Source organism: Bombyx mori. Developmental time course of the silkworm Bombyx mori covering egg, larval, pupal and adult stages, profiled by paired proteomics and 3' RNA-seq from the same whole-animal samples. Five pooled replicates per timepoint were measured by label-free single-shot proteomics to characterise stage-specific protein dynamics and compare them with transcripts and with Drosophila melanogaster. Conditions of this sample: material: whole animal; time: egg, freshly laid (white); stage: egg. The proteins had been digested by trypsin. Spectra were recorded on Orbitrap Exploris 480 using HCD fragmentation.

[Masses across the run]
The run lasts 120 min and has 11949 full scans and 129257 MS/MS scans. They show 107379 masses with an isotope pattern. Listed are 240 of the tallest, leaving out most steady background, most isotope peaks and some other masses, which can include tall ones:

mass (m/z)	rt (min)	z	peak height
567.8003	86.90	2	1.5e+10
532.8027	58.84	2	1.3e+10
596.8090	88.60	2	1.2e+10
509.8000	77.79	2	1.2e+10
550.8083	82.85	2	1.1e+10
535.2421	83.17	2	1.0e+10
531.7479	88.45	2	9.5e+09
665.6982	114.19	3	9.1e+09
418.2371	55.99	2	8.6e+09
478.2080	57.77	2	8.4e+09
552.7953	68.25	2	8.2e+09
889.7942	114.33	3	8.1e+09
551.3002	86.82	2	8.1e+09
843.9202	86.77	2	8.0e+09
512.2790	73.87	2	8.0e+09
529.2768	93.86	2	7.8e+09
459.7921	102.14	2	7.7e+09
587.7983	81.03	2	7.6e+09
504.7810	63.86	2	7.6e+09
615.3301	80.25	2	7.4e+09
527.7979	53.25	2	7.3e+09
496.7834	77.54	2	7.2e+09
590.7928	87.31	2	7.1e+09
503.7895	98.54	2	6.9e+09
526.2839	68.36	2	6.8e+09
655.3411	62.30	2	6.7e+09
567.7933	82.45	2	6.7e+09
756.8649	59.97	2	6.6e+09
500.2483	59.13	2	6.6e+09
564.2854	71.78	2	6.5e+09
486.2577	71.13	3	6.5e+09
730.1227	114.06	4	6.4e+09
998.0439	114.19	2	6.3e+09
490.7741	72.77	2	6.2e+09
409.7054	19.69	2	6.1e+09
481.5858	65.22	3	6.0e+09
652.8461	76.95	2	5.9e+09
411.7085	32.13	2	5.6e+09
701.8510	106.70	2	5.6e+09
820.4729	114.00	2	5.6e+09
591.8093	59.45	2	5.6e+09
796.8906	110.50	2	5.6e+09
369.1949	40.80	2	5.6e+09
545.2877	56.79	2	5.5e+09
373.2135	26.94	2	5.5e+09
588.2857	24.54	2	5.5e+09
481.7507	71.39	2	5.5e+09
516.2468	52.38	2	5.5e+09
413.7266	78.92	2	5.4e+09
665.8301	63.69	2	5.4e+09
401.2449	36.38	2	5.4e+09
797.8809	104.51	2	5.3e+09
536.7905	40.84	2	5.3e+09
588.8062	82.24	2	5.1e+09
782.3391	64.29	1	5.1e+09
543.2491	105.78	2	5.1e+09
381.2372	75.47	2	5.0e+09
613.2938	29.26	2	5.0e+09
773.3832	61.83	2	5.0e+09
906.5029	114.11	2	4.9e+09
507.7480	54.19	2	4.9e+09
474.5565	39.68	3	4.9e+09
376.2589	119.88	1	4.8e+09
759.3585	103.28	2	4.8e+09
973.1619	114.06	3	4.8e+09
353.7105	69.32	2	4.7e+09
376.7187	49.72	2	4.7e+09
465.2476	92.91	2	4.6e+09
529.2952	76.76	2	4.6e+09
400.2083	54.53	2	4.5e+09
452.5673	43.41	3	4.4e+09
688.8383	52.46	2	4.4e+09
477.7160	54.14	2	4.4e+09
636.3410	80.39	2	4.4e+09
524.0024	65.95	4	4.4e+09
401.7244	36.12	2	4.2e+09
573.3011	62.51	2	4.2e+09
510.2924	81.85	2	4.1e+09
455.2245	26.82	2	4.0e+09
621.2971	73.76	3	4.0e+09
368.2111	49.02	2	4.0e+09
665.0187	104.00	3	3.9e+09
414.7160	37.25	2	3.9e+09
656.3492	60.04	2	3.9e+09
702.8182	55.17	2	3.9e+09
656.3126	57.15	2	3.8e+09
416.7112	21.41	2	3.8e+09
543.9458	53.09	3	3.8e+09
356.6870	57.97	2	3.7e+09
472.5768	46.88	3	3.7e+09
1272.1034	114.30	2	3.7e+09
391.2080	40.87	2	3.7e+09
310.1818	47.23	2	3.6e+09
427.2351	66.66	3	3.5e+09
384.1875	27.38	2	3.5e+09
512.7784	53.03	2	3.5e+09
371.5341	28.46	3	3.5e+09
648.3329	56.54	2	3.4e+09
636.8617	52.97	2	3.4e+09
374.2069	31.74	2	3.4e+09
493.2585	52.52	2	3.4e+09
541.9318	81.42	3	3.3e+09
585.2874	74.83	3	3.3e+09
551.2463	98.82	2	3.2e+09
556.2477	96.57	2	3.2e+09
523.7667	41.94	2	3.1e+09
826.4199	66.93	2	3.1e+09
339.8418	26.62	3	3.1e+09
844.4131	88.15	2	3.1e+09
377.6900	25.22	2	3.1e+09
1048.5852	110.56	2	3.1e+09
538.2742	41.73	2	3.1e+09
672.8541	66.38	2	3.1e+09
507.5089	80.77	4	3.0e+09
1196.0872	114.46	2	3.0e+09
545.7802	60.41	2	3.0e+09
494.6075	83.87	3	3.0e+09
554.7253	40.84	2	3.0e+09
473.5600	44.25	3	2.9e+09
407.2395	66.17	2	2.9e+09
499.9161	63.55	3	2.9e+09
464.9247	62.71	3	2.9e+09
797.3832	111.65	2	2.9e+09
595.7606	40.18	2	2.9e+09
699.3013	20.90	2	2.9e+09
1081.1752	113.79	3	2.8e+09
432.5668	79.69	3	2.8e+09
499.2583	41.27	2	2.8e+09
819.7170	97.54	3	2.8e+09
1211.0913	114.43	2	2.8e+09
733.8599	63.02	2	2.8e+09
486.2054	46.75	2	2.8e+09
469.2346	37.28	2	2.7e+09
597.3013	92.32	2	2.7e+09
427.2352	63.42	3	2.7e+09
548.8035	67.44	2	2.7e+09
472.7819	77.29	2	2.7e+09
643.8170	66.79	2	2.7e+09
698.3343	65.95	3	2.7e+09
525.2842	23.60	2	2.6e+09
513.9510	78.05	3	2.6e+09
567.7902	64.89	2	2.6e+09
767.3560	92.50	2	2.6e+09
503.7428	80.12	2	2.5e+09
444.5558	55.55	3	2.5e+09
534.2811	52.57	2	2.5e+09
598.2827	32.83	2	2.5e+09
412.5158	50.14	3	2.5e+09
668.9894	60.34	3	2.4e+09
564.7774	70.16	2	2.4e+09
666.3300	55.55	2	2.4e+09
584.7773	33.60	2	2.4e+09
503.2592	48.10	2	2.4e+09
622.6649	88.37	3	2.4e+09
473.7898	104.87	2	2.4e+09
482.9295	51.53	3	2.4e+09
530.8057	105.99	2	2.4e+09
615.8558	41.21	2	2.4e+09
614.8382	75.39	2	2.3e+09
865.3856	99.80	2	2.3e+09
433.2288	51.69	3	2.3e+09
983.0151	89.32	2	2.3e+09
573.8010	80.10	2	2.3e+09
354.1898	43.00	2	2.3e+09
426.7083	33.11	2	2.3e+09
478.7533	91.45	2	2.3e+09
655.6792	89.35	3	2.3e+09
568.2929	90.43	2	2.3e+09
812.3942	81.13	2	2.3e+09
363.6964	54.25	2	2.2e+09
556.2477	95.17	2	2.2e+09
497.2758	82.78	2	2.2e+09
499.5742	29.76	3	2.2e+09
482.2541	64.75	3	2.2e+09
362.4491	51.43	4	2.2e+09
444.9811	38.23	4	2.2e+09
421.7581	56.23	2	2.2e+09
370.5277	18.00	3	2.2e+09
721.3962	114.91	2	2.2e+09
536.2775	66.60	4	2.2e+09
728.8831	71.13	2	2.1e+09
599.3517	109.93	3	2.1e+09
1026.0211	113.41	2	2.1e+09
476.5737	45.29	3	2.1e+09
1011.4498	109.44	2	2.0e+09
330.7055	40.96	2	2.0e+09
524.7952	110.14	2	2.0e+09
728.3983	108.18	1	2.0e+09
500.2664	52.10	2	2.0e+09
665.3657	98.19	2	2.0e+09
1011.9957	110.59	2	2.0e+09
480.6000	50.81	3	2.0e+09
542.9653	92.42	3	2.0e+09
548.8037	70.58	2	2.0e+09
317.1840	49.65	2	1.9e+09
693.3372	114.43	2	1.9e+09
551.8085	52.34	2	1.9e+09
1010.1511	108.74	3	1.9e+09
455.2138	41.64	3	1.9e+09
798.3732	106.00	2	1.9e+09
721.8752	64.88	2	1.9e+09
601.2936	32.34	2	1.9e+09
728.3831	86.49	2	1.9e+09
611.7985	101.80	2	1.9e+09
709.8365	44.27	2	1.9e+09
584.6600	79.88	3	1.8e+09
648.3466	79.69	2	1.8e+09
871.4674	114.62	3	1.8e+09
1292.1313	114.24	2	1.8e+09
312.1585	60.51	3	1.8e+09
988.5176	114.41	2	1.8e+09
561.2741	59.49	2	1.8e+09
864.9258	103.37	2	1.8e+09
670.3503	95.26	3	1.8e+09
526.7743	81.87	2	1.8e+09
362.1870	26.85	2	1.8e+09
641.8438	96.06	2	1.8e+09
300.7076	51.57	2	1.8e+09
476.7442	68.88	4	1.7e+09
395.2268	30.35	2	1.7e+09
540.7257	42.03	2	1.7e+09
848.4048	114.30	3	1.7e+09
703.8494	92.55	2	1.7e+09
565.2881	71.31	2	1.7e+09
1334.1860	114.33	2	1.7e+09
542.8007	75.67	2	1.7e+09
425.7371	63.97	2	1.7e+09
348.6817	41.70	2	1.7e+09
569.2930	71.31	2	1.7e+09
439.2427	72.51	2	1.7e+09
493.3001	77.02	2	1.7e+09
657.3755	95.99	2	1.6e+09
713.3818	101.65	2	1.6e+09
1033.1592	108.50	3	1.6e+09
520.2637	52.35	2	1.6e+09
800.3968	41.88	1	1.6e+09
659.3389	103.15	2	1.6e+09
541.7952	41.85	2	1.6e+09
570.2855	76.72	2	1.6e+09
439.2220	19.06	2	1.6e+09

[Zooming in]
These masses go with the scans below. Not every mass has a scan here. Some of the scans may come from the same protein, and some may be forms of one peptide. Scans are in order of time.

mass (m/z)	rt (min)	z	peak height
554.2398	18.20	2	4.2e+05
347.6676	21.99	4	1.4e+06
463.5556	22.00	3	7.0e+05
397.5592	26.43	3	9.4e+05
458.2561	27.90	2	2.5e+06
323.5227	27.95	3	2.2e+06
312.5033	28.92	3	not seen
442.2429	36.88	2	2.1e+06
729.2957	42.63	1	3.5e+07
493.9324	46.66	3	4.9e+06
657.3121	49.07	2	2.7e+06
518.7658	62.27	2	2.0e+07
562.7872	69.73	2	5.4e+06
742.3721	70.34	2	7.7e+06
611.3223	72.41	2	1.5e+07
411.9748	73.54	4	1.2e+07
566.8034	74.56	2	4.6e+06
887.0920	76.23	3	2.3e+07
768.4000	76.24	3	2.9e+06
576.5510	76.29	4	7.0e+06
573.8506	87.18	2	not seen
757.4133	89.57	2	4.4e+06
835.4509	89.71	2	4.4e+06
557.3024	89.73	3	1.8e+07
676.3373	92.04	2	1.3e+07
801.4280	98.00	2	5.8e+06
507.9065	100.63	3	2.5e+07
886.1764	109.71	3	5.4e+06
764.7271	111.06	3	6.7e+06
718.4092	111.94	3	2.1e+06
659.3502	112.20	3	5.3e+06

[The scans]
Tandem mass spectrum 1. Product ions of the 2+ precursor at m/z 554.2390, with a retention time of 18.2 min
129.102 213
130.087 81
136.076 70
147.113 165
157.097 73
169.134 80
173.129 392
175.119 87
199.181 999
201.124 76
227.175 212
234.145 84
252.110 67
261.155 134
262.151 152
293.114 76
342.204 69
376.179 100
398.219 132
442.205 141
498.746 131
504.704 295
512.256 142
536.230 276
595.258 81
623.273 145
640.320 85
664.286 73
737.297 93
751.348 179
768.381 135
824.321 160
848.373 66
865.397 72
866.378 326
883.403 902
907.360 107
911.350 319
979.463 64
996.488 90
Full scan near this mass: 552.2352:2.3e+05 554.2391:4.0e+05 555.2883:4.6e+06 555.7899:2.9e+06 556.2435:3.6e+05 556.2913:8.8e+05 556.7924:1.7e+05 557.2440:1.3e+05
Peptide: SLDNNQC[+57.0215]EK (0.90)
From: Isoleucine--tRNA ligase, cytoplasmic (A0A8R2ANA7)
Matched peaks: y1-H2O 129.102, y1-NH3 130.087, y1 147.113, a2 173.129, b2 201.124, y7 907.360

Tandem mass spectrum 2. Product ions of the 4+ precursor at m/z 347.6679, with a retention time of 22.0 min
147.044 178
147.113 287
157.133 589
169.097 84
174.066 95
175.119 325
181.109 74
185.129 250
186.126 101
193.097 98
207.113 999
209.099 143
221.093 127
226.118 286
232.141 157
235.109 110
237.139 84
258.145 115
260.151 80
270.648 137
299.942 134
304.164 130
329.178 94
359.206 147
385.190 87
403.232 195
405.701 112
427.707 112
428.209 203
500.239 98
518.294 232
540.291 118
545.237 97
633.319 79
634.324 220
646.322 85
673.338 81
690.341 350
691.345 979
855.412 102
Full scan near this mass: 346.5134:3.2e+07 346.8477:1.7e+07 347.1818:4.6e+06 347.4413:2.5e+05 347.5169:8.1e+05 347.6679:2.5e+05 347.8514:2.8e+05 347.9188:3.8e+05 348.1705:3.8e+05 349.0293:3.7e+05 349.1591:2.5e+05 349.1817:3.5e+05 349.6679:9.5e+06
Peptide: YAHQQGYHVER (0.99)
From: Isoleucine--tRNA ligase, cytoplasmic (A0A8R2ANA7)
Matched peaks: y1 175.119, a2 207.113, b2 235.109, y4^2 270.648, y2 304.164, y9^3 385.190, y3 403.232, y8-NH3^2 500.239, y4 540.291

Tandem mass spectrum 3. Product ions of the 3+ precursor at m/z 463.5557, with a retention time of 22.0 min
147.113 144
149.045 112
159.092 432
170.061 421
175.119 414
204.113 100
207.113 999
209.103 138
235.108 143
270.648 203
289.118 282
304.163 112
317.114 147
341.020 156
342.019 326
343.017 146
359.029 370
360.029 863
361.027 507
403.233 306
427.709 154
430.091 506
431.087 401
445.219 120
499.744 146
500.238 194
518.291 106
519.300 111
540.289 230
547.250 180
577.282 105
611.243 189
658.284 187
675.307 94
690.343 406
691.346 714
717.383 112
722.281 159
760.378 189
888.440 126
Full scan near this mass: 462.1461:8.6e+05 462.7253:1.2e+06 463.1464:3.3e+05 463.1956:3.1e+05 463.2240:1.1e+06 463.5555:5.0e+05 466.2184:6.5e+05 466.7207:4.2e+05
Peptide: YAHQQGYHVER selected as M+1 (0.99)
From: Isoleucine--tRNA ligase, cytoplasmic (A0A8R2ANA7)
Matched peaks: y1 175.119, a2 207.113, b2 235.108, y4^2 270.648, y2 304.163, y3 403.233, y8-H2O^2 499.744, y8-NH3^2 500.238, y4 540.289, y9^2 577.282, y6 760.378, y7 888.440

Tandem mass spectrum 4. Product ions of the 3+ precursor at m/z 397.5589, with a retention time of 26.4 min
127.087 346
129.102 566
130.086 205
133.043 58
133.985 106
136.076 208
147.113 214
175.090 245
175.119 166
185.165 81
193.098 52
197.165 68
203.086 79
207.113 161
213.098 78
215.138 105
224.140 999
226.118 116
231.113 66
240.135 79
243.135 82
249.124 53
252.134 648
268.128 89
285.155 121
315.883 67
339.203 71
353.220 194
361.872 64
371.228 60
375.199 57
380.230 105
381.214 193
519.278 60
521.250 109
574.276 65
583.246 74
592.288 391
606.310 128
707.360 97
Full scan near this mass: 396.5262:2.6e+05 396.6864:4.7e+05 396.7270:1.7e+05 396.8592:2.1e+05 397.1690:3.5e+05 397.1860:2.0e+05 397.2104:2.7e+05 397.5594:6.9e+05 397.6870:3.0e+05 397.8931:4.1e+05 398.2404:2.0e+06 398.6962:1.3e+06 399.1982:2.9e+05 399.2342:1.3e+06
Peptide: KLELTSDKEK (0.90)
From: Isoleucine--tRNA ligase, cytoplasmic (A0A8R2ANA7)
Matched peaks: y1-H2O 129.102, y1-NH3 130.086, y1 147.113, b3-H2O 353.220, b3 371.228, y4 519.278, y5 606.310, y6 707.360

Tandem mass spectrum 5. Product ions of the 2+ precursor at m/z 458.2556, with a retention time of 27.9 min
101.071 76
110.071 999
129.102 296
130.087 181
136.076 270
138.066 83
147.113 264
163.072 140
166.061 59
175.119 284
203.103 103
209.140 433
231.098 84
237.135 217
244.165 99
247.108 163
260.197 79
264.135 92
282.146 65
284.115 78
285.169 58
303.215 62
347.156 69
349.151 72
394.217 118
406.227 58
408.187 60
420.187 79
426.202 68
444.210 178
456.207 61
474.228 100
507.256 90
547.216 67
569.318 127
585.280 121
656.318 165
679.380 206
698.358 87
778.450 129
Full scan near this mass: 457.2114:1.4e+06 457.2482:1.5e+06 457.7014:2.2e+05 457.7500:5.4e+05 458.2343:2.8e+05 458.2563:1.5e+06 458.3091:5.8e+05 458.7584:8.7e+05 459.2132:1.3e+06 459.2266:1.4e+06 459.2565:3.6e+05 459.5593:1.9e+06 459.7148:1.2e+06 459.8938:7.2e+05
Peptide: HVYGQALK (0.99)
From: Coronin (A0A8R2HNR1)
Matched peaks: imm(Q) 101.071, imm(H) 110.071, y1-H2O 129.102, y1-NH3 130.087, imm(Y) 136.076, y1 147.113, a2 209.140, b2 237.135, y2 260.197, int(YGQ) 349.151, int(YGQA) 420.187, b5 585.280, b6 656.318, y6 679.380, y7 778.450

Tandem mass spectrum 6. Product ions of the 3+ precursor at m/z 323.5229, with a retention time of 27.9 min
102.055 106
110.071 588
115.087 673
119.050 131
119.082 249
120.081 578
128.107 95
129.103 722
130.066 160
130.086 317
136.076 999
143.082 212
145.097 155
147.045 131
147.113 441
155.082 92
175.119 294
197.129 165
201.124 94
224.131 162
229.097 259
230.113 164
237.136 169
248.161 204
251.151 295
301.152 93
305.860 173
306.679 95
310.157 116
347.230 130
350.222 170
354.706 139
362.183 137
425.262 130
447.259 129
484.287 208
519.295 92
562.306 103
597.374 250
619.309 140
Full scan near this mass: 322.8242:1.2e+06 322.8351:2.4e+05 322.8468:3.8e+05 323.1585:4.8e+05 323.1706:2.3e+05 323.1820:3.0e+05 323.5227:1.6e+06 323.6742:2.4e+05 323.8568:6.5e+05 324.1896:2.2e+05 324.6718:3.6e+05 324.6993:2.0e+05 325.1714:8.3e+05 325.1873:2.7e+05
Peptide: AATQLHVTK (0.99)
From: Coronin (A0A8R2HNR1)
Matched peaks: imm(H) 110.071, a2 115.087, y1-H2O 129.103, y1-NH3 130.086, b2 143.082, y1 147.113, y2 248.161, int(ATQ) 301.152, y3 347.230, int(LHV) 350.222, y6-NH3^2 354.706, y4 484.287, y5 597.374

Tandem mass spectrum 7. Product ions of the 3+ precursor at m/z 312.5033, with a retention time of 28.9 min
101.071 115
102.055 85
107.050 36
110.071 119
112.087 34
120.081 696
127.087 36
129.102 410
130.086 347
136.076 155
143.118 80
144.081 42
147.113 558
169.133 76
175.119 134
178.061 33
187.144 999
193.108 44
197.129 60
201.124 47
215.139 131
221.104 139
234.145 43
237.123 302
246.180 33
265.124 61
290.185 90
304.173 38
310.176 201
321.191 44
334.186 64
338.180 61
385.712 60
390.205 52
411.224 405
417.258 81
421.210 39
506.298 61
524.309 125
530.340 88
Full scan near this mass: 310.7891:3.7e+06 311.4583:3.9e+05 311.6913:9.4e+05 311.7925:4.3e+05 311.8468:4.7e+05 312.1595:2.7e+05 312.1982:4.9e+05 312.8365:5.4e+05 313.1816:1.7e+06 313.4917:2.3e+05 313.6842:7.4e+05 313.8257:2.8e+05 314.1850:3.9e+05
Peptide: no confident match

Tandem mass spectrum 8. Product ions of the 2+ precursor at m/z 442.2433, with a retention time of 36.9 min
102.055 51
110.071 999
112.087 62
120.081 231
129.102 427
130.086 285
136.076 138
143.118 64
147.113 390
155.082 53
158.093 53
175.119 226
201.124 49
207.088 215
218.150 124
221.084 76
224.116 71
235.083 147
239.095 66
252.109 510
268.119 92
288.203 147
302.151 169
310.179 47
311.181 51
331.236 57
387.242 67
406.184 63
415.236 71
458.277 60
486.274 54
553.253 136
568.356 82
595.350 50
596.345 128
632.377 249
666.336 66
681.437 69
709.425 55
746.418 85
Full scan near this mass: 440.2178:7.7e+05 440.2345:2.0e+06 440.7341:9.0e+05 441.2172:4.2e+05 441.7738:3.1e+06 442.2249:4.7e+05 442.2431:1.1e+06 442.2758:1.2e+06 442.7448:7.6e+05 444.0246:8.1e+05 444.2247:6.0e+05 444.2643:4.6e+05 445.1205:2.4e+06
Peptide: HNPGFLAK (0.99)
From: Trehalase (A0A8R2M8S2)
Matched peaks: imm(H) 110.071, imm(F) 120.081, y1-H2O 129.102, y1-NH3 130.086, y1 147.113, int(PG) 155.082, y2-NH3 201.124, y2 218.150, a2 224.116, b2-NH3 235.083, b2 252.109, int(PGF) 302.151, y3 331.236, b4 406.184, int(PGFL) 415.236, int(PGFLA) 486.274, b5 553.253, y6 632.377, b6 666.336, y7 746.418

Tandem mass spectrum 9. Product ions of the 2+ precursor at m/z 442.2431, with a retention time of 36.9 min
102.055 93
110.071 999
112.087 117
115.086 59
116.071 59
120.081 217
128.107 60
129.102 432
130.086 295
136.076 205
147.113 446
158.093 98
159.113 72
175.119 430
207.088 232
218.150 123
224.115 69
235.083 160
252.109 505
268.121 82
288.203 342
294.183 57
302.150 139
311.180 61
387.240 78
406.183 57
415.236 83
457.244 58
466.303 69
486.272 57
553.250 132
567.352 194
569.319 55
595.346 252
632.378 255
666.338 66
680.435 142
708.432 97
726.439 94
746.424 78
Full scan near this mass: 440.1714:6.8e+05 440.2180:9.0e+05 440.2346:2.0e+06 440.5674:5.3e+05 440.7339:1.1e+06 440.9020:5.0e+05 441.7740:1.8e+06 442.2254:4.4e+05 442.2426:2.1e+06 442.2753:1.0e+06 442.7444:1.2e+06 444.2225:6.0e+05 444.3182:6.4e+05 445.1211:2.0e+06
The same precursor as scan 8 and at about the same time. Shared peaks include that scan's b2, b4, b5, b6, y1, y2, y6 and y7.
Peptide: HNPGFLAK (0.99)
From: Trehalase (A0A8R2M8S2)
Matched peaks: imm(H) 110.071, imm(F) 120.081, y1-H2O 129.102, y1-NH3 130.086, y1 147.113, y2 218.150, a2 224.115, b2-NH3 235.083, b2 252.109, int(PGF) 302.150, b4 406.183, int(PGFL) 415.236, int(PGFLA) 486.272, b5 553.250, y6 632.378, b6 666.338, y7 746.424

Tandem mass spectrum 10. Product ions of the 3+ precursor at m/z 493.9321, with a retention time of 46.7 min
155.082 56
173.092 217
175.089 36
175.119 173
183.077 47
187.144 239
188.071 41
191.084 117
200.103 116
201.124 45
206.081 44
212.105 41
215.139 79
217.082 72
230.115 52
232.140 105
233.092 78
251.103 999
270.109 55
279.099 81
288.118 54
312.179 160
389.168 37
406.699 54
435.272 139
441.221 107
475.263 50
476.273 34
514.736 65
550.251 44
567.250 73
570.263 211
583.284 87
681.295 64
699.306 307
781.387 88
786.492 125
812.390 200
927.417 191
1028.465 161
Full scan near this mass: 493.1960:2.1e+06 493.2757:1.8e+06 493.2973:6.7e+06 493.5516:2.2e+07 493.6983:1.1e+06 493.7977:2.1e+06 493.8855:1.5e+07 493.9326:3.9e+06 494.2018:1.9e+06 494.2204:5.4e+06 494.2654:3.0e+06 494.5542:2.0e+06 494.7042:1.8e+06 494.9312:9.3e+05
Peptide: TIIASAAAPTPHDSK (0.90)
From: Isoleucine--tRNA ligase, cytoplasmic (A0A8R2ANA7)
Matched peaks: y3^2 175.089, a2 187.144, b2 215.139, y5 583.284, y7 781.387
Probable co-eluting peptide: DYTATDLEEEHR, 3+, precursor 493.55. Ions: y1 175.119, b2 279.099, y2 312.179, y3 441.221, y4 570.263, y5 699.306, y6 812.390, y7 927.417, y8 1028.465

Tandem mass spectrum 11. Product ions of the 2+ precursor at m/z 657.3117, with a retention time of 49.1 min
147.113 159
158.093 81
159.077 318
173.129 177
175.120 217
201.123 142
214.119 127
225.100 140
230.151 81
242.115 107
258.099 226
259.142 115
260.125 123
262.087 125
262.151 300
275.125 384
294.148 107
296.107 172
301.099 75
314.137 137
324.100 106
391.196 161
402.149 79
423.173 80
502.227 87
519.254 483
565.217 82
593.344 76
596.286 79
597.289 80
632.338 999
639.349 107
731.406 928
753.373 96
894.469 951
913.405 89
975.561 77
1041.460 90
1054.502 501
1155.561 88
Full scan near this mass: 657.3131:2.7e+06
Peptide: TGTC[+57.0215]YVIQESR (0.99)
From: Isoleucine--tRNA ligase, cytoplasmic (A0A8R2ANA7)
Matched peaks: y1-NH3 158.093, b2 159.077, y1 175.120, b3-H2O 242.115, b3 260.125, int(TC[+57.0215]) 262.087, y2 262.151, int(C[+57.0215]Y-CO) 296.107, int(C[+57.0215]Y) 324.100, y3 391.196, b4-H2O 402.149, int(C[+57.0215]YV) 423.173, y4-NH3 502.227, y4 519.254, y5 632.338, y6 731.406, y7 894.469, y8 1054.502

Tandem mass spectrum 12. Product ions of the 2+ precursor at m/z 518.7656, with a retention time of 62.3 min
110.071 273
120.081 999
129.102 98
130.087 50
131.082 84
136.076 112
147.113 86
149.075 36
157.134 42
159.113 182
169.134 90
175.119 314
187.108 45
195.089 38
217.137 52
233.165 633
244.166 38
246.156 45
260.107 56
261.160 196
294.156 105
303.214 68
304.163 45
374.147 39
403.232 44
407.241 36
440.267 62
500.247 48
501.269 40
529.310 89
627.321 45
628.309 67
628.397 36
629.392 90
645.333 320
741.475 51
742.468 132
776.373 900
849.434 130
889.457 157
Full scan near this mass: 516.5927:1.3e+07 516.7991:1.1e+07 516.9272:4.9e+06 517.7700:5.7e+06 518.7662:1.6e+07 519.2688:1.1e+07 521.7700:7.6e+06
Peptide: FLMQNVER (0.99)
From: Isoleucine--tRNA ligase, cytoplasmic (A0A8R2ANA7)
Matched peaks: imm(F) 120.081, y1 175.119, a2 233.165, int(MQ) 260.107, b2 261.160, y2 304.163, int(MQN) 374.147, y3 403.232, y4-NH3 500.247, y5-H2O 627.321, y5-NH3 628.309, y5 645.333, y6 776.373, y7 889.457

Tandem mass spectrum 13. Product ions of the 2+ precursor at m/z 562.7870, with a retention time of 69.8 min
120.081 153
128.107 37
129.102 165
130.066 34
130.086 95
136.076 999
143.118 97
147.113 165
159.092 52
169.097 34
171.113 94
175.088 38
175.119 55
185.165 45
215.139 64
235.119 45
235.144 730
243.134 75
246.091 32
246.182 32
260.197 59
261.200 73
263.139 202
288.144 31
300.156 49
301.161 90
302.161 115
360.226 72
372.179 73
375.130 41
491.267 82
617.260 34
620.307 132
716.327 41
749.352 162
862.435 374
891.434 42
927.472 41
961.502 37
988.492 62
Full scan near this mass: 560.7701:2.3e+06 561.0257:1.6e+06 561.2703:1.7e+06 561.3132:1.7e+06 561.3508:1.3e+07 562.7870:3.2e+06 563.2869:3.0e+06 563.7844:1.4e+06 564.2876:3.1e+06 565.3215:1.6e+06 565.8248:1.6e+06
Peptide: YVLEEMNVK (0.99)
From: Isoleucine--tRNA ligase, cytoplasmic (A0A8R2ANA7)
Matched peaks: y1-H2O 129.102, y1-NH3 130.086, imm(Y) 136.076, y1 147.113, int(LE-CO) 215.139, a2 235.144, int(LE) 243.134, int(MN) 246.091, y2 246.182, b2 263.139, y3 360.226, int(LEE) 372.179, y4 491.267, y5 620.307, y6 749.352, y7 862.435, y8 961.502

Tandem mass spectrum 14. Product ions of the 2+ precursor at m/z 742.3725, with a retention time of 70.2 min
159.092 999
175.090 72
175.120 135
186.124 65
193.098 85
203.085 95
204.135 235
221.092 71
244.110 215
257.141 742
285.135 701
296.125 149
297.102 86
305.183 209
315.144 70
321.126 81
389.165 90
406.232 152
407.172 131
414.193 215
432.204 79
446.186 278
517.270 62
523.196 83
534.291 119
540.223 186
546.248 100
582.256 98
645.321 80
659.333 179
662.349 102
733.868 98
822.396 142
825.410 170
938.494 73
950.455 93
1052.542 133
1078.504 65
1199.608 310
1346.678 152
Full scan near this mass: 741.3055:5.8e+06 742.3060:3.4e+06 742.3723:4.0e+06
Peptide: HFFNLYQQTTGK (0.99)
From: small monomeric GTPase (101735890, A0A8R1WN97)
Matched peaks: y2-H2O 186.124, y2 204.135, a2 257.141, b2 285.135, y3 305.183, y4 406.232, b3-H2O 414.193, b3 432.204, y5 534.291, b4 546.248, y6-NH3 645.321, b5 659.333, y6 662.349, b6 822.396, y7 825.410, y8 938.494, b7 950.455, y9 1052.542, b8 1078.504, y10 1199.608, y11 1346.678

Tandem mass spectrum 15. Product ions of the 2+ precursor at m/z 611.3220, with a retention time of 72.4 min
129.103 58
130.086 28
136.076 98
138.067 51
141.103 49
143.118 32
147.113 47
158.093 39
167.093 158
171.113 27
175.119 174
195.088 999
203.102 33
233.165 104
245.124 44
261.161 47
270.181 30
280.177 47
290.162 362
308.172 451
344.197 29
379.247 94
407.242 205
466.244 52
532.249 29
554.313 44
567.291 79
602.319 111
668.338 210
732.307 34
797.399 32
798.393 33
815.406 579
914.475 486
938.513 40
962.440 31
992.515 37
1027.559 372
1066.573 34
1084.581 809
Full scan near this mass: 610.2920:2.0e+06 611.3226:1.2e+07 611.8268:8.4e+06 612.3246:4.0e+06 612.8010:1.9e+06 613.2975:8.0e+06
Peptide: HGLVFTTGFSR (0.99)
From: Coronin (A0A8R2HNR1)
Matched peaks: int(GL-CO) 143.118, y1-NH3 158.093, a2 167.093, int(GL) 171.113, y1 175.119, b2 195.088, int(TT) 203.102, y2-NH3 245.124, int(GLV) 270.181, a3 280.177, b3-H2O 290.162, b3 308.172, a4 379.247, b4 407.242, y4 466.244, b5 554.313, y5 567.291, prec-H2O^2 602.319, y6 668.338, y7-H2O 797.399, y7 815.406, y8 914.475, y9 1027.559, y10-H2O 1066.573, y10 1084.581

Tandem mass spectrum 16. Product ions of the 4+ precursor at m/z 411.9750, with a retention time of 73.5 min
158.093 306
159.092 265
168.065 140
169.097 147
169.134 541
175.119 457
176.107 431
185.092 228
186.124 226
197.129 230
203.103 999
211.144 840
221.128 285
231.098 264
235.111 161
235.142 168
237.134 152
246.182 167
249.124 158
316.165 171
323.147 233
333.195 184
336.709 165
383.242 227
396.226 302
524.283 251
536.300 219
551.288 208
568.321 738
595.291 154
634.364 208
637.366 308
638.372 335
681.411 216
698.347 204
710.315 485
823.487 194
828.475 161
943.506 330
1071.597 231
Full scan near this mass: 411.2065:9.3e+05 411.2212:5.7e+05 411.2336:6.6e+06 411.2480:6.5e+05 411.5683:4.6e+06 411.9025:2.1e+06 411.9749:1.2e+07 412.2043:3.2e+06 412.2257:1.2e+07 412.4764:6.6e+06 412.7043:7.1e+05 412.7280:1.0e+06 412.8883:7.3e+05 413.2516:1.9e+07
Peptide: FTEPVKDFLGQHVK (0.99)
From: Isoleucine--tRNA ligase, cytoplasmic (A0A8R2ANA7)
Matched peaks: a2 221.128, y2 246.182, b2 249.124, int(GQH) 323.147, y3 383.242, y9^2 536.300, y5 568.321, y11^2 634.364, y6 681.411, y7 828.475, y8 943.506, y9 1071.597

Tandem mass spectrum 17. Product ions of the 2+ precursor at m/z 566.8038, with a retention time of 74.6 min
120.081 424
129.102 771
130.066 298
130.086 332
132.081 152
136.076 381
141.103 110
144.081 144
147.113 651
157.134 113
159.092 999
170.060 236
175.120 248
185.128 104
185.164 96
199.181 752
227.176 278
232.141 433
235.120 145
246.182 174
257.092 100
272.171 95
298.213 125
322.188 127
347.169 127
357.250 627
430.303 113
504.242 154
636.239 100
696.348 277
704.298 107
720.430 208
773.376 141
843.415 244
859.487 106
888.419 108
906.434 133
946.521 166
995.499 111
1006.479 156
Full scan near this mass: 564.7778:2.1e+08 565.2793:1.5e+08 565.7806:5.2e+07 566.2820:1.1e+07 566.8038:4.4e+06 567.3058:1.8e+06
Peptide: WSSNDIAIVK (0.99)
From: Seminal fluid protein 62 (BmSfp62, A0A0P0UWH4)
Matched peaks: y1-H2O 129.102, y1-NH3 130.086, y1 147.113, imm(W) 159.092, y2 246.182, int(IAI) 298.213, y4 430.303, y8 859.487, y9 946.521

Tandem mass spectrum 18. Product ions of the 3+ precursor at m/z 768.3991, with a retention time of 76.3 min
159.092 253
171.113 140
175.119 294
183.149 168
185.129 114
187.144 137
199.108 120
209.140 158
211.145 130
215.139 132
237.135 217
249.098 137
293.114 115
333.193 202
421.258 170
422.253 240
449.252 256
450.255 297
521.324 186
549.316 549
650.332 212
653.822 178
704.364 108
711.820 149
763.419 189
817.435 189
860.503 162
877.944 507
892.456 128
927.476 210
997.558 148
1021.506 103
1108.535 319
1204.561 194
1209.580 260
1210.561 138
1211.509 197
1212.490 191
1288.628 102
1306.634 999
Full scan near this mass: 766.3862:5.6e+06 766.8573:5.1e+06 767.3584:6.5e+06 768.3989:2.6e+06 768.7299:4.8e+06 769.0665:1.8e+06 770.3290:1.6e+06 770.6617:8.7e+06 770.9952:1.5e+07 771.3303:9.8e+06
Peptide: LAQHVPTLHPTSEELSIGSMR (0.99)
From: small monomeric GTPase (101735890, A0A8R1WN97)
Matched peaks: int(IG) 171.113, y1 175.119, b2 185.129, int(TL-CO) 187.144, int(PT) 199.108, int(HV-CO) 209.140, int(TL) 215.139, int(HV) 237.135, int(PTLH) 449.252, a5 521.324, b5 549.316, y6 650.332, y12^2 653.822, y7 763.419, b8 860.503, y16^2 877.944, y8 892.456, b9 997.558, y9 1021.506, y10 1108.535, y11 1209.580, y12-H2O 1288.628, y12 1306.634

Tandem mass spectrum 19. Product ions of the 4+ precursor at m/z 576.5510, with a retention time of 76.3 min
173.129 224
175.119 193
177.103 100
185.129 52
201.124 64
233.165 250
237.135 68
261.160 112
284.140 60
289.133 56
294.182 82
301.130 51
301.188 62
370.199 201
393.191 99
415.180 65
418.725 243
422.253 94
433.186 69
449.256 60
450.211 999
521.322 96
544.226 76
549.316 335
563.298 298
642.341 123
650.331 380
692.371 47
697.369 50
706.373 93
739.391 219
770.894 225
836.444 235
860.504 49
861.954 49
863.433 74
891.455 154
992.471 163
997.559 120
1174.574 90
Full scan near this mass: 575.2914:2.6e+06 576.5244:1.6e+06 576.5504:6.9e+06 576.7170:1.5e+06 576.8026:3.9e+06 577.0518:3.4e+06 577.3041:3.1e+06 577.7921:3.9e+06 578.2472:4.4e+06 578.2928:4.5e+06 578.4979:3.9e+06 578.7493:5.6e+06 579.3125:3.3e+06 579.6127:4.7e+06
Same neutral mass as scan 18, in a different charge state and at about the same time. The peaks in common include that scan's b2, b5, b8, b9, y1 and y6.
Peptide: LAQHVPTLHPTSEELSIGSMR (0.99)
From: small monomeric GTPase (101735890, A0A8R1WN97)
Matched peaks: int(LS-CO) 173.129, y1 175.119, b2 185.129, int(LS) 201.124, int(HV) 237.135, y2-NH3 289.133, y3 393.191, int(PTSE) 415.180, y4-NH3 433.186, y4 450.211, a5 521.322, int(PTSEE) 544.226, b5 549.316, y5 563.298, y6 650.331, b13-H2O^2 697.369, b13^2 706.373, b14^2 770.894, b8 860.504, b16-H2O^2 861.954, b9 997.559

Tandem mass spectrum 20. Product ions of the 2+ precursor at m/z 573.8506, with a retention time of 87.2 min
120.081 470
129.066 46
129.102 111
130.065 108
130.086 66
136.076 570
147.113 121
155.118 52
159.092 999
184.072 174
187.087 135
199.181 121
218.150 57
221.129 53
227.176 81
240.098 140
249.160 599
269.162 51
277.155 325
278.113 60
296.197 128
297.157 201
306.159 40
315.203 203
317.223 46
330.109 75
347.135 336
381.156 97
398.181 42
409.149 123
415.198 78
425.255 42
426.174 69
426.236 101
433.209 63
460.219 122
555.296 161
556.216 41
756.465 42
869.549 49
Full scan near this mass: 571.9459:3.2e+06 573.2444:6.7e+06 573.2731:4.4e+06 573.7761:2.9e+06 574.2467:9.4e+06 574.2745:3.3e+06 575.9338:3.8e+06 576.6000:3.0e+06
Peptide: LYLINSPVVK selected as M+1 (0.60) or something unlisted (0.40)
From: Isoleucine--tRNA ligase, cytoplasmic (A0A8R2ANA7), if the peptide is right
Matched peaks: y1-H2O 129.102, y1-NH3 130.086, imm(Y) 136.076, y1 147.113, a2 249.160, b2 277.155, int(PVV) 296.197, y7 756.465, y8 869.549

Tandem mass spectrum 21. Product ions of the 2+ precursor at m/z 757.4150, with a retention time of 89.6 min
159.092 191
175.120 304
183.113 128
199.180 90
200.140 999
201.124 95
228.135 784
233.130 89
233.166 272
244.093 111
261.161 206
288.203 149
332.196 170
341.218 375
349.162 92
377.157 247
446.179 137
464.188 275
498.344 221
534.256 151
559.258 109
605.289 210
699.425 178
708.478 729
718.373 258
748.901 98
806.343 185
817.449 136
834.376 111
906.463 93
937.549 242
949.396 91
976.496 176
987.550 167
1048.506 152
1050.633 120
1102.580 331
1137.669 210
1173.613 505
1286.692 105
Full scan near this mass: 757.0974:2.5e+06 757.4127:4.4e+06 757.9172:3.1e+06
Peptide: NLIAN[+0.9840]GLVLASDGQK (0.99)
From: Isoleucine--tRNA ligase, cytoplasmic (A0A8R2ANA7)
Matched peaks: a2 200.140, b2 228.135, int(AN[+0.9840]G) 244.093, y3 332.196, b3 341.218, y5 534.256, y6 605.289, y7 718.373, prec-NH3^2 748.901, y8 817.449, y10 987.550, y11 1102.580, y12 1173.613, y13 1286.692

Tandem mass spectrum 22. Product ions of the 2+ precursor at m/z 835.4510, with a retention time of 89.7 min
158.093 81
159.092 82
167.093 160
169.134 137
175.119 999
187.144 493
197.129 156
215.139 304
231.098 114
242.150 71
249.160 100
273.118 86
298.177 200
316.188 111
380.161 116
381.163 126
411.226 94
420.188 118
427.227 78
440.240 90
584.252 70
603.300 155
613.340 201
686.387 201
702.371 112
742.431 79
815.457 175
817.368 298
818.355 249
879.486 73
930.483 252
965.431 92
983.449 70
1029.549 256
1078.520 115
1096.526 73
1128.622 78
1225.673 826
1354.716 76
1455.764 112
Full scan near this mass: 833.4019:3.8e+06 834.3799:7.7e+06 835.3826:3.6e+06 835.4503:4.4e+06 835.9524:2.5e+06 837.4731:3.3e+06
Peptide: TLTEPVVDLVYHQR (0.99)
From: Coronin (A0A8R2HNR1)
Matched peaks: y1-NH3 158.093, y1 175.119, a2 187.144, b2-H2O 197.129, b2 215.139, int(TE) 231.098, b3-H2O 298.177, b3 316.188, int(PVVD) 411.226, y3 440.240, y4 603.300, y10^2 613.340, y5 702.371, y6 815.457, y7 930.483, y8 1029.549, y9 1128.622, y10 1225.673, y11 1354.716, y12 1455.764

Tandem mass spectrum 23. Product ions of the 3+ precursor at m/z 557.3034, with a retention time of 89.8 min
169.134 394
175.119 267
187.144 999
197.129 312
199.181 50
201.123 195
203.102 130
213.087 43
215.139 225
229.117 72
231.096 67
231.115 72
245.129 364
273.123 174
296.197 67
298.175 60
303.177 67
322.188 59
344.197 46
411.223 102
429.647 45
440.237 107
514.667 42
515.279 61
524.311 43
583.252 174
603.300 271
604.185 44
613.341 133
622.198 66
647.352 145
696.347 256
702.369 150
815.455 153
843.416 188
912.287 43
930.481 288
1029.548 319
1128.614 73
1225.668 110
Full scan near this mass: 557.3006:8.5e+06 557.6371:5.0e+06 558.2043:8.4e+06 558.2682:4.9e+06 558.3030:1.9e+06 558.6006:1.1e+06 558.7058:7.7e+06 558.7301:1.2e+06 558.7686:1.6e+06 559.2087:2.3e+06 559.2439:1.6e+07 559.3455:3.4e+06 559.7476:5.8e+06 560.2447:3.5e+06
Same neutral mass as scan 22, at another charge and at about the same time. Recurring here: scan 22's y4, y5, y6, y7, y8, y9, y10 and y10^2.
Peptide: TLTEPVVDLVYHQR (0.99)
From: Coronin (A0A8R2HNR1)
Matched peaks: y1 175.119, a2 187.144, b2-H2O 197.129, int(DL-CO) 201.123, int(TE-CO) 203.102, int(TE-H2O) 213.087, b2 215.139, int(DL) 229.117, int(TE) 231.096, int(PVV) 296.197, b3-H2O 298.175, y2 303.177, int(PVVD) 411.223, y3 440.237, y8^2 515.279, int(PVVDL) 524.311, y4 603.300, y10^2 613.341, y5 702.369, y6 815.455, y7 930.481, y8 1029.548, y9 1128.614, y10 1225.668

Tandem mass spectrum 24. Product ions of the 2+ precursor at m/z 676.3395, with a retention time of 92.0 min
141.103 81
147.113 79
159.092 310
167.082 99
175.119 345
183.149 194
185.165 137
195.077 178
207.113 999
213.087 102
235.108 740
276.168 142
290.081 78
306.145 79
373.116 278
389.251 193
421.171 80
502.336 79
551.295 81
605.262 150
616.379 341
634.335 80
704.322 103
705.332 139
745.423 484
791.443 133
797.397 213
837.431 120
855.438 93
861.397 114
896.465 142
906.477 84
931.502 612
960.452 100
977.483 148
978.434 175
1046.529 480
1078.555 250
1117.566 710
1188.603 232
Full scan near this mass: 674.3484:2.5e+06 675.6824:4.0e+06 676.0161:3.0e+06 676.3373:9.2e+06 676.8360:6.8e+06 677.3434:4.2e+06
Peptide: YAADWENIITR (0.99)
From: Isoleucine--tRNA ligase, cytoplasmic (A0A8R2ANA7)
Matched peaks: imm(W) 159.092, y1 175.119, a2 207.113, b2 235.108, y2 276.168, b3 306.145, y3 389.251, b4 421.171, y4 502.336, y5 616.379, y6 745.423, y7 931.502, y8 1046.529, y9 1117.566, y10 1188.603

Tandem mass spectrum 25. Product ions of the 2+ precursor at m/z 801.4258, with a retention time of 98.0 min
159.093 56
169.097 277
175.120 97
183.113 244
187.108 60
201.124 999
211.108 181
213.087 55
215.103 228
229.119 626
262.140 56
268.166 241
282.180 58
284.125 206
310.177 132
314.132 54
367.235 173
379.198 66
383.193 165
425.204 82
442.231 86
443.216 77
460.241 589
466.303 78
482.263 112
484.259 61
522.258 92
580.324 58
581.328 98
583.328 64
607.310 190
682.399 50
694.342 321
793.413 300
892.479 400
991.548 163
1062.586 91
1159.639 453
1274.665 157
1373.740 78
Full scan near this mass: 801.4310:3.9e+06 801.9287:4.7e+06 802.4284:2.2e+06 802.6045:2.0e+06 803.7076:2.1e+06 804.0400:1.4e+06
Peptide: EVVDPAVVVSFPTDK (0.99)
From: Isoleucine--tRNA ligase, cytoplasmic (A0A8R2ANA7)
Matched peaks: int(PA) 169.097, int(VS) 187.108, a2 201.124, b2-H2O 211.108, int(DP) 213.087, int(VD) 215.103, b2 229.119, y2 262.140, int(PAV) 268.166, int(DPA) 284.125, b3-H2O 310.177, int(PAVV) 367.235, int(VDPA) 383.193, b4-H2O 425.204, y4-H2O 442.231, b4 443.216, y4 460.241, int(PAVVV) 466.303, b5-H2O 522.258, y11^2 580.324, y5 607.310, y6 694.342, y7 793.413, y8 892.479, y9 991.548, y10 1062.586, y11 1159.639, y12 1274.665, y13 1373.740

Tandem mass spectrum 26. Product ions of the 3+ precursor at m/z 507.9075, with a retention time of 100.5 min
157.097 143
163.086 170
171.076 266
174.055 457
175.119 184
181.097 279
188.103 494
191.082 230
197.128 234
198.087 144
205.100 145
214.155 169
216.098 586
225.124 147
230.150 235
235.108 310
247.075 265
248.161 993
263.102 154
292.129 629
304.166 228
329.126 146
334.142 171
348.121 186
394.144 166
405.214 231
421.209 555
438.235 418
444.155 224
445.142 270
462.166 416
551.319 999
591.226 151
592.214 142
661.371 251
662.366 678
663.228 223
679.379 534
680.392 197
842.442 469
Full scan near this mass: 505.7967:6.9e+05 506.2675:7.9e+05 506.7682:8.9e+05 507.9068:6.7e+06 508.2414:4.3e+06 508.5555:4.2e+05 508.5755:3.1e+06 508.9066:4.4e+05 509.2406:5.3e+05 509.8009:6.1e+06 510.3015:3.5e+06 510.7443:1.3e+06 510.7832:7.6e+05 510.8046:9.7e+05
Peptide: not identified

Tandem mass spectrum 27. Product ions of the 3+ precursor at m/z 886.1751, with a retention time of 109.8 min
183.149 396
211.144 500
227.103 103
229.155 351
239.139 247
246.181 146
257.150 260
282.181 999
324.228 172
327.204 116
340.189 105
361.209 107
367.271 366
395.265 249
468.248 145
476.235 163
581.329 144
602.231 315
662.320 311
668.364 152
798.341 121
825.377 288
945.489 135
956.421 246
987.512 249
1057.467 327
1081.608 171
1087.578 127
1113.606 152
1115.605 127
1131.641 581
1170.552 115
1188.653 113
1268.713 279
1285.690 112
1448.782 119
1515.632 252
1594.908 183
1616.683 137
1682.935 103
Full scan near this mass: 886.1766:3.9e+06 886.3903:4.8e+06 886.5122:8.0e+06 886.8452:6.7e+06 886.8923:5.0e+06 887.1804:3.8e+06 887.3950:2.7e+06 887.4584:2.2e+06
Peptide: APLIPIEQLSPTKPLIVEEAQELK (0.60) or something unlisted (0.40)
From: Isoleucine--tRNA ligase, cytoplasmic (A0A8R2ANA7), if the peptide is right
Matched peaks: b3 282.181, int(PLI) 324.228, int(PTK) 327.204, int(PIE) 340.189, a4 367.271, b4 395.265, int(PIEQ) 468.248, int(PIEQL) 581.329, int(PIEQLS) 668.364, y8 945.489, y20^2 1131.641, y11 1268.713, y14 1594.908

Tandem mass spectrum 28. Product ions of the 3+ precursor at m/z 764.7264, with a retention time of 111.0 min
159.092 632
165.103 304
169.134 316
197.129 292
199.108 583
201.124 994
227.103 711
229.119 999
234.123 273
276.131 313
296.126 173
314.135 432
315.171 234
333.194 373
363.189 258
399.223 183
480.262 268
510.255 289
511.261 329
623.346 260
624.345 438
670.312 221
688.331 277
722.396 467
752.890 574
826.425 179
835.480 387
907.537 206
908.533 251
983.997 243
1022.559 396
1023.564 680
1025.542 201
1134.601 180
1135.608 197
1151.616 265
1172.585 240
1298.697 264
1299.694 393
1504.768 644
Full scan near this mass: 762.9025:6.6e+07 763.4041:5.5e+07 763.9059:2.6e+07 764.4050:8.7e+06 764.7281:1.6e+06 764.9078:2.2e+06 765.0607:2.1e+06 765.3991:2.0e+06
Peptide: VPESINFPAEEDKILEFWK selected as M+1 (0.85) or VPESIN[+0.9840]FPAEEDKILEFWK (0.05)
From: Isoleucine--tRNA ligase, cytoplasmic (A0A8R2ANA7)
Matched peaks, taking the likeliest candidate: imm(W) 159.092, a2 169.134, b2 197.129, int(PES-H2O) 296.126, int(PES) 314.135, y2 333.194, y3 480.262, int(PESINF) 688.331, y5 722.396, y12^2 752.890, y13^2 826.425, y6 835.480, y12 1504.768

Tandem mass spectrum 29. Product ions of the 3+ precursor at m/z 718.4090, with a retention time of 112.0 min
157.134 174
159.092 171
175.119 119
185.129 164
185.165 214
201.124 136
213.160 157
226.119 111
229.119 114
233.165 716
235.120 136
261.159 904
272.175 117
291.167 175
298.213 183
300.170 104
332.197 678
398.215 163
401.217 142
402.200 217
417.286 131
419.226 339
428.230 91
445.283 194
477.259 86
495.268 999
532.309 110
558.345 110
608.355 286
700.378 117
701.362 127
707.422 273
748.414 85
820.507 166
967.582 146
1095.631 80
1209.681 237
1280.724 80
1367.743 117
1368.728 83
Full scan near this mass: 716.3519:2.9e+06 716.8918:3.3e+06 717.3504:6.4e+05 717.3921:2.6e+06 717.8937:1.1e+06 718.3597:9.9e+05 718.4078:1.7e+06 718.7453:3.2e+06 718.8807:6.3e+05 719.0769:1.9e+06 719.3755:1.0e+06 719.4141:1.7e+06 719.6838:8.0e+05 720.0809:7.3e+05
Peptide: FLAIIVESAGGGAFIVLPHNK (0.99)
From: Coronin (A0A8R2HNR1)
Matched peaks: int(LA-CO) 157.134, int(LA) 185.129, int(IV-CO) 185.165, int(VE-CO) 201.124, int(IV) 213.160, int(VE) 229.119, a2 233.165, int(PH) 235.120, b2 261.159, int(LAI) 298.213, b3 332.197, y3 398.215, a4 417.286, b4 445.283, y4-H2O 477.259, y4 495.268, y5 608.355, y6 707.422, y7 820.507, y8 967.582, y10 1095.631, y12 1209.681, y13 1280.724, y14 1367.743

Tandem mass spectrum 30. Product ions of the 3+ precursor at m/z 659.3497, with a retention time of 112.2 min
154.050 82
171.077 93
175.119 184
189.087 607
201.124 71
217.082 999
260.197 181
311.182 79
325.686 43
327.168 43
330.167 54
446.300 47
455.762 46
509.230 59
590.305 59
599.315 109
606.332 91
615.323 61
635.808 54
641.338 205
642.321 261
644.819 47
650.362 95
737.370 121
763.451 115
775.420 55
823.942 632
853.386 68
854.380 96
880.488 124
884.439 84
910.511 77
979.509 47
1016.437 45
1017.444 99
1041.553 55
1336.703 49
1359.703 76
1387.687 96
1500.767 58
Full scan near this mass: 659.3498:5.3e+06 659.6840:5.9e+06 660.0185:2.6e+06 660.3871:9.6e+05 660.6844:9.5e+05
Peptide: SELPGRPLELFMC[+57.0215]SVLK (0.99)
From: small monomeric GTPase (101735890, A0A8R1WN97)
Matched peaks: a2 189.087, b2 217.082, y2 260.197, int(PGR) 311.182, b3 330.167, y4 446.300, y5 606.332, int(PGRPLE) 650.362, y6 737.370, y13^2 775.420, y14^2 823.942, y15^2 880.488, y7 884.439, y11 1336.703

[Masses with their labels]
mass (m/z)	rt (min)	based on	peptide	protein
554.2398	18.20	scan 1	SLDNNQC[+57.0215]EK	Isoleucine--tRNA ligase, cytoplasmic (A0A8R2ANA7)
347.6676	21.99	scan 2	YAHQQGYHVER	Isoleucine--tRNA ligase, cytoplasmic (A0A8R2ANA7)
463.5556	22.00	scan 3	YAHQQGYHVER selected as M+1	Isoleucine--tRNA ligase, cytoplasmic (A0A8R2ANA7)
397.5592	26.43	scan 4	KLELTSDKEK	Isoleucine--tRNA ligase, cytoplasmic (A0A8R2ANA7)
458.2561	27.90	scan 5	HVYGQALK	Coronin (A0A8R2HNR1)
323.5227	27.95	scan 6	AATQLHVTK	Coronin (A0A8R2HNR1)
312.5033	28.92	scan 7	unknown	-
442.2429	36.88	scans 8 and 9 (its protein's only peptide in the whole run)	HNPGFLAK	Trehalase (A0A8R2M8S2) (rests on one peptide)
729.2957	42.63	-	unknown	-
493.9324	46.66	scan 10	TIIASAAAPTPHDSK	Isoleucine--tRNA ligase, cytoplasmic (A0A8R2ANA7)
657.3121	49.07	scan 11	TGTC[+57.0215]YVIQESR	Isoleucine--tRNA ligase, cytoplasmic (A0A8R2ANA7)
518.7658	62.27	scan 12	FLMQNVER	Isoleucine--tRNA ligase, cytoplasmic (A0A8R2ANA7)
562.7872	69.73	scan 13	YVLEEMNVK	Isoleucine--tRNA ligase, cytoplasmic (A0A8R2ANA7)
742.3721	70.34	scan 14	HFFNLYQQTTGK	small monomeric GTPase (A0A8R1WN97)
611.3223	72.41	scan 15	HGLVFTTGFSR	Coronin (A0A8R2HNR1)
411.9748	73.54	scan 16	FTEPVKDFLGQHVK	Isoleucine--tRNA ligase, cytoplasmic (A0A8R2ANA7)
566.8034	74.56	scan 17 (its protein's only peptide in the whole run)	WSSNDIAIVK	BmSfp62 (rests on one peptide)
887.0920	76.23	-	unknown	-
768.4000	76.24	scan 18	LAQHVPTLHPTSEELSIGSMR	small monomeric GTPase (A0A8R1WN97)
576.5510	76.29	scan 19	LAQHVPTLHPTSEELSIGSMR	small monomeric GTPase (A0A8R1WN97)
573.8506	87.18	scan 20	LYLINSPVVK selected as M+1 (uncertain)	Isoleucine--tRNA ligase, cytoplasmic (A0A8R2ANA7), if the peptide is right
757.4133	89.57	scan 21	NLIAN[+0.9840]GLVLASDGQK	Isoleucine--tRNA ligase, cytoplasmic (A0A8R2ANA7)
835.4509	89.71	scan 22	TLTEPVVDLVYHQR	Coronin (A0A8R2HNR1)
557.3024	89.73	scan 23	TLTEPVVDLVYHQR	Coronin (A0A8R2HNR1)
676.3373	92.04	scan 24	YAADWENIITR	Isoleucine--tRNA ligase, cytoplasmic (A0A8R2ANA7)
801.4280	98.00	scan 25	EVVDPAVVVSFPTDK	Isoleucine--tRNA ligase, cytoplasmic (A0A8R2ANA7)
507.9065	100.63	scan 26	unknown	-
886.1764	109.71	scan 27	APLIPIEQLSPTKPLIVEEAQELK (uncertain)	Isoleucine--tRNA ligase, cytoplasmic (A0A8R2ANA7), if the peptide is right
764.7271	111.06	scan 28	VPESINFPAEEDKILEFWK selected as M+1	Isoleucine--tRNA ligase, cytoplasmic (A0A8R2ANA7)
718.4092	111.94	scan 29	FLAIIVESAGGGAFIVLPHNK	Coronin (A0A8R2HNR1)
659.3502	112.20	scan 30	SELPGRPLELFMC[+57.0215]SVLK	small monomeric GTPase (A0A8R1WN97)

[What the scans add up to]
- Scans 1, 2, 3, 4, 10, 11, 12, 13, 16, 21, 24, 25 and 28: 12 peptides of Isoleucine--tRNA ligase, cytoplasmic (A0A8R2ANA7). These scans cover residues 39-57, 105-115, 161-171, 234-248, 284-294, 389-402, 618-632, 694-701, 894-912, 943-951 and 1173-1187 of its 1243 residues. Scans 20 and 27 may belong here too.
- Scans 5, 6, 15, 22, 23 and 29: 5 peptides of Coronin (A0A8R2HNR1). These scans cover residues 73-80, 106-126, 179-192, 288-298 and 466-474 of its 587 residues.
- Scans 14, 18, 19 and 30: 3 peptides of small monomeric GTPase (101735890, A0A8R1WN97). These scans cover residues 45-65, 144-155 and 161-177 of its 193 residues.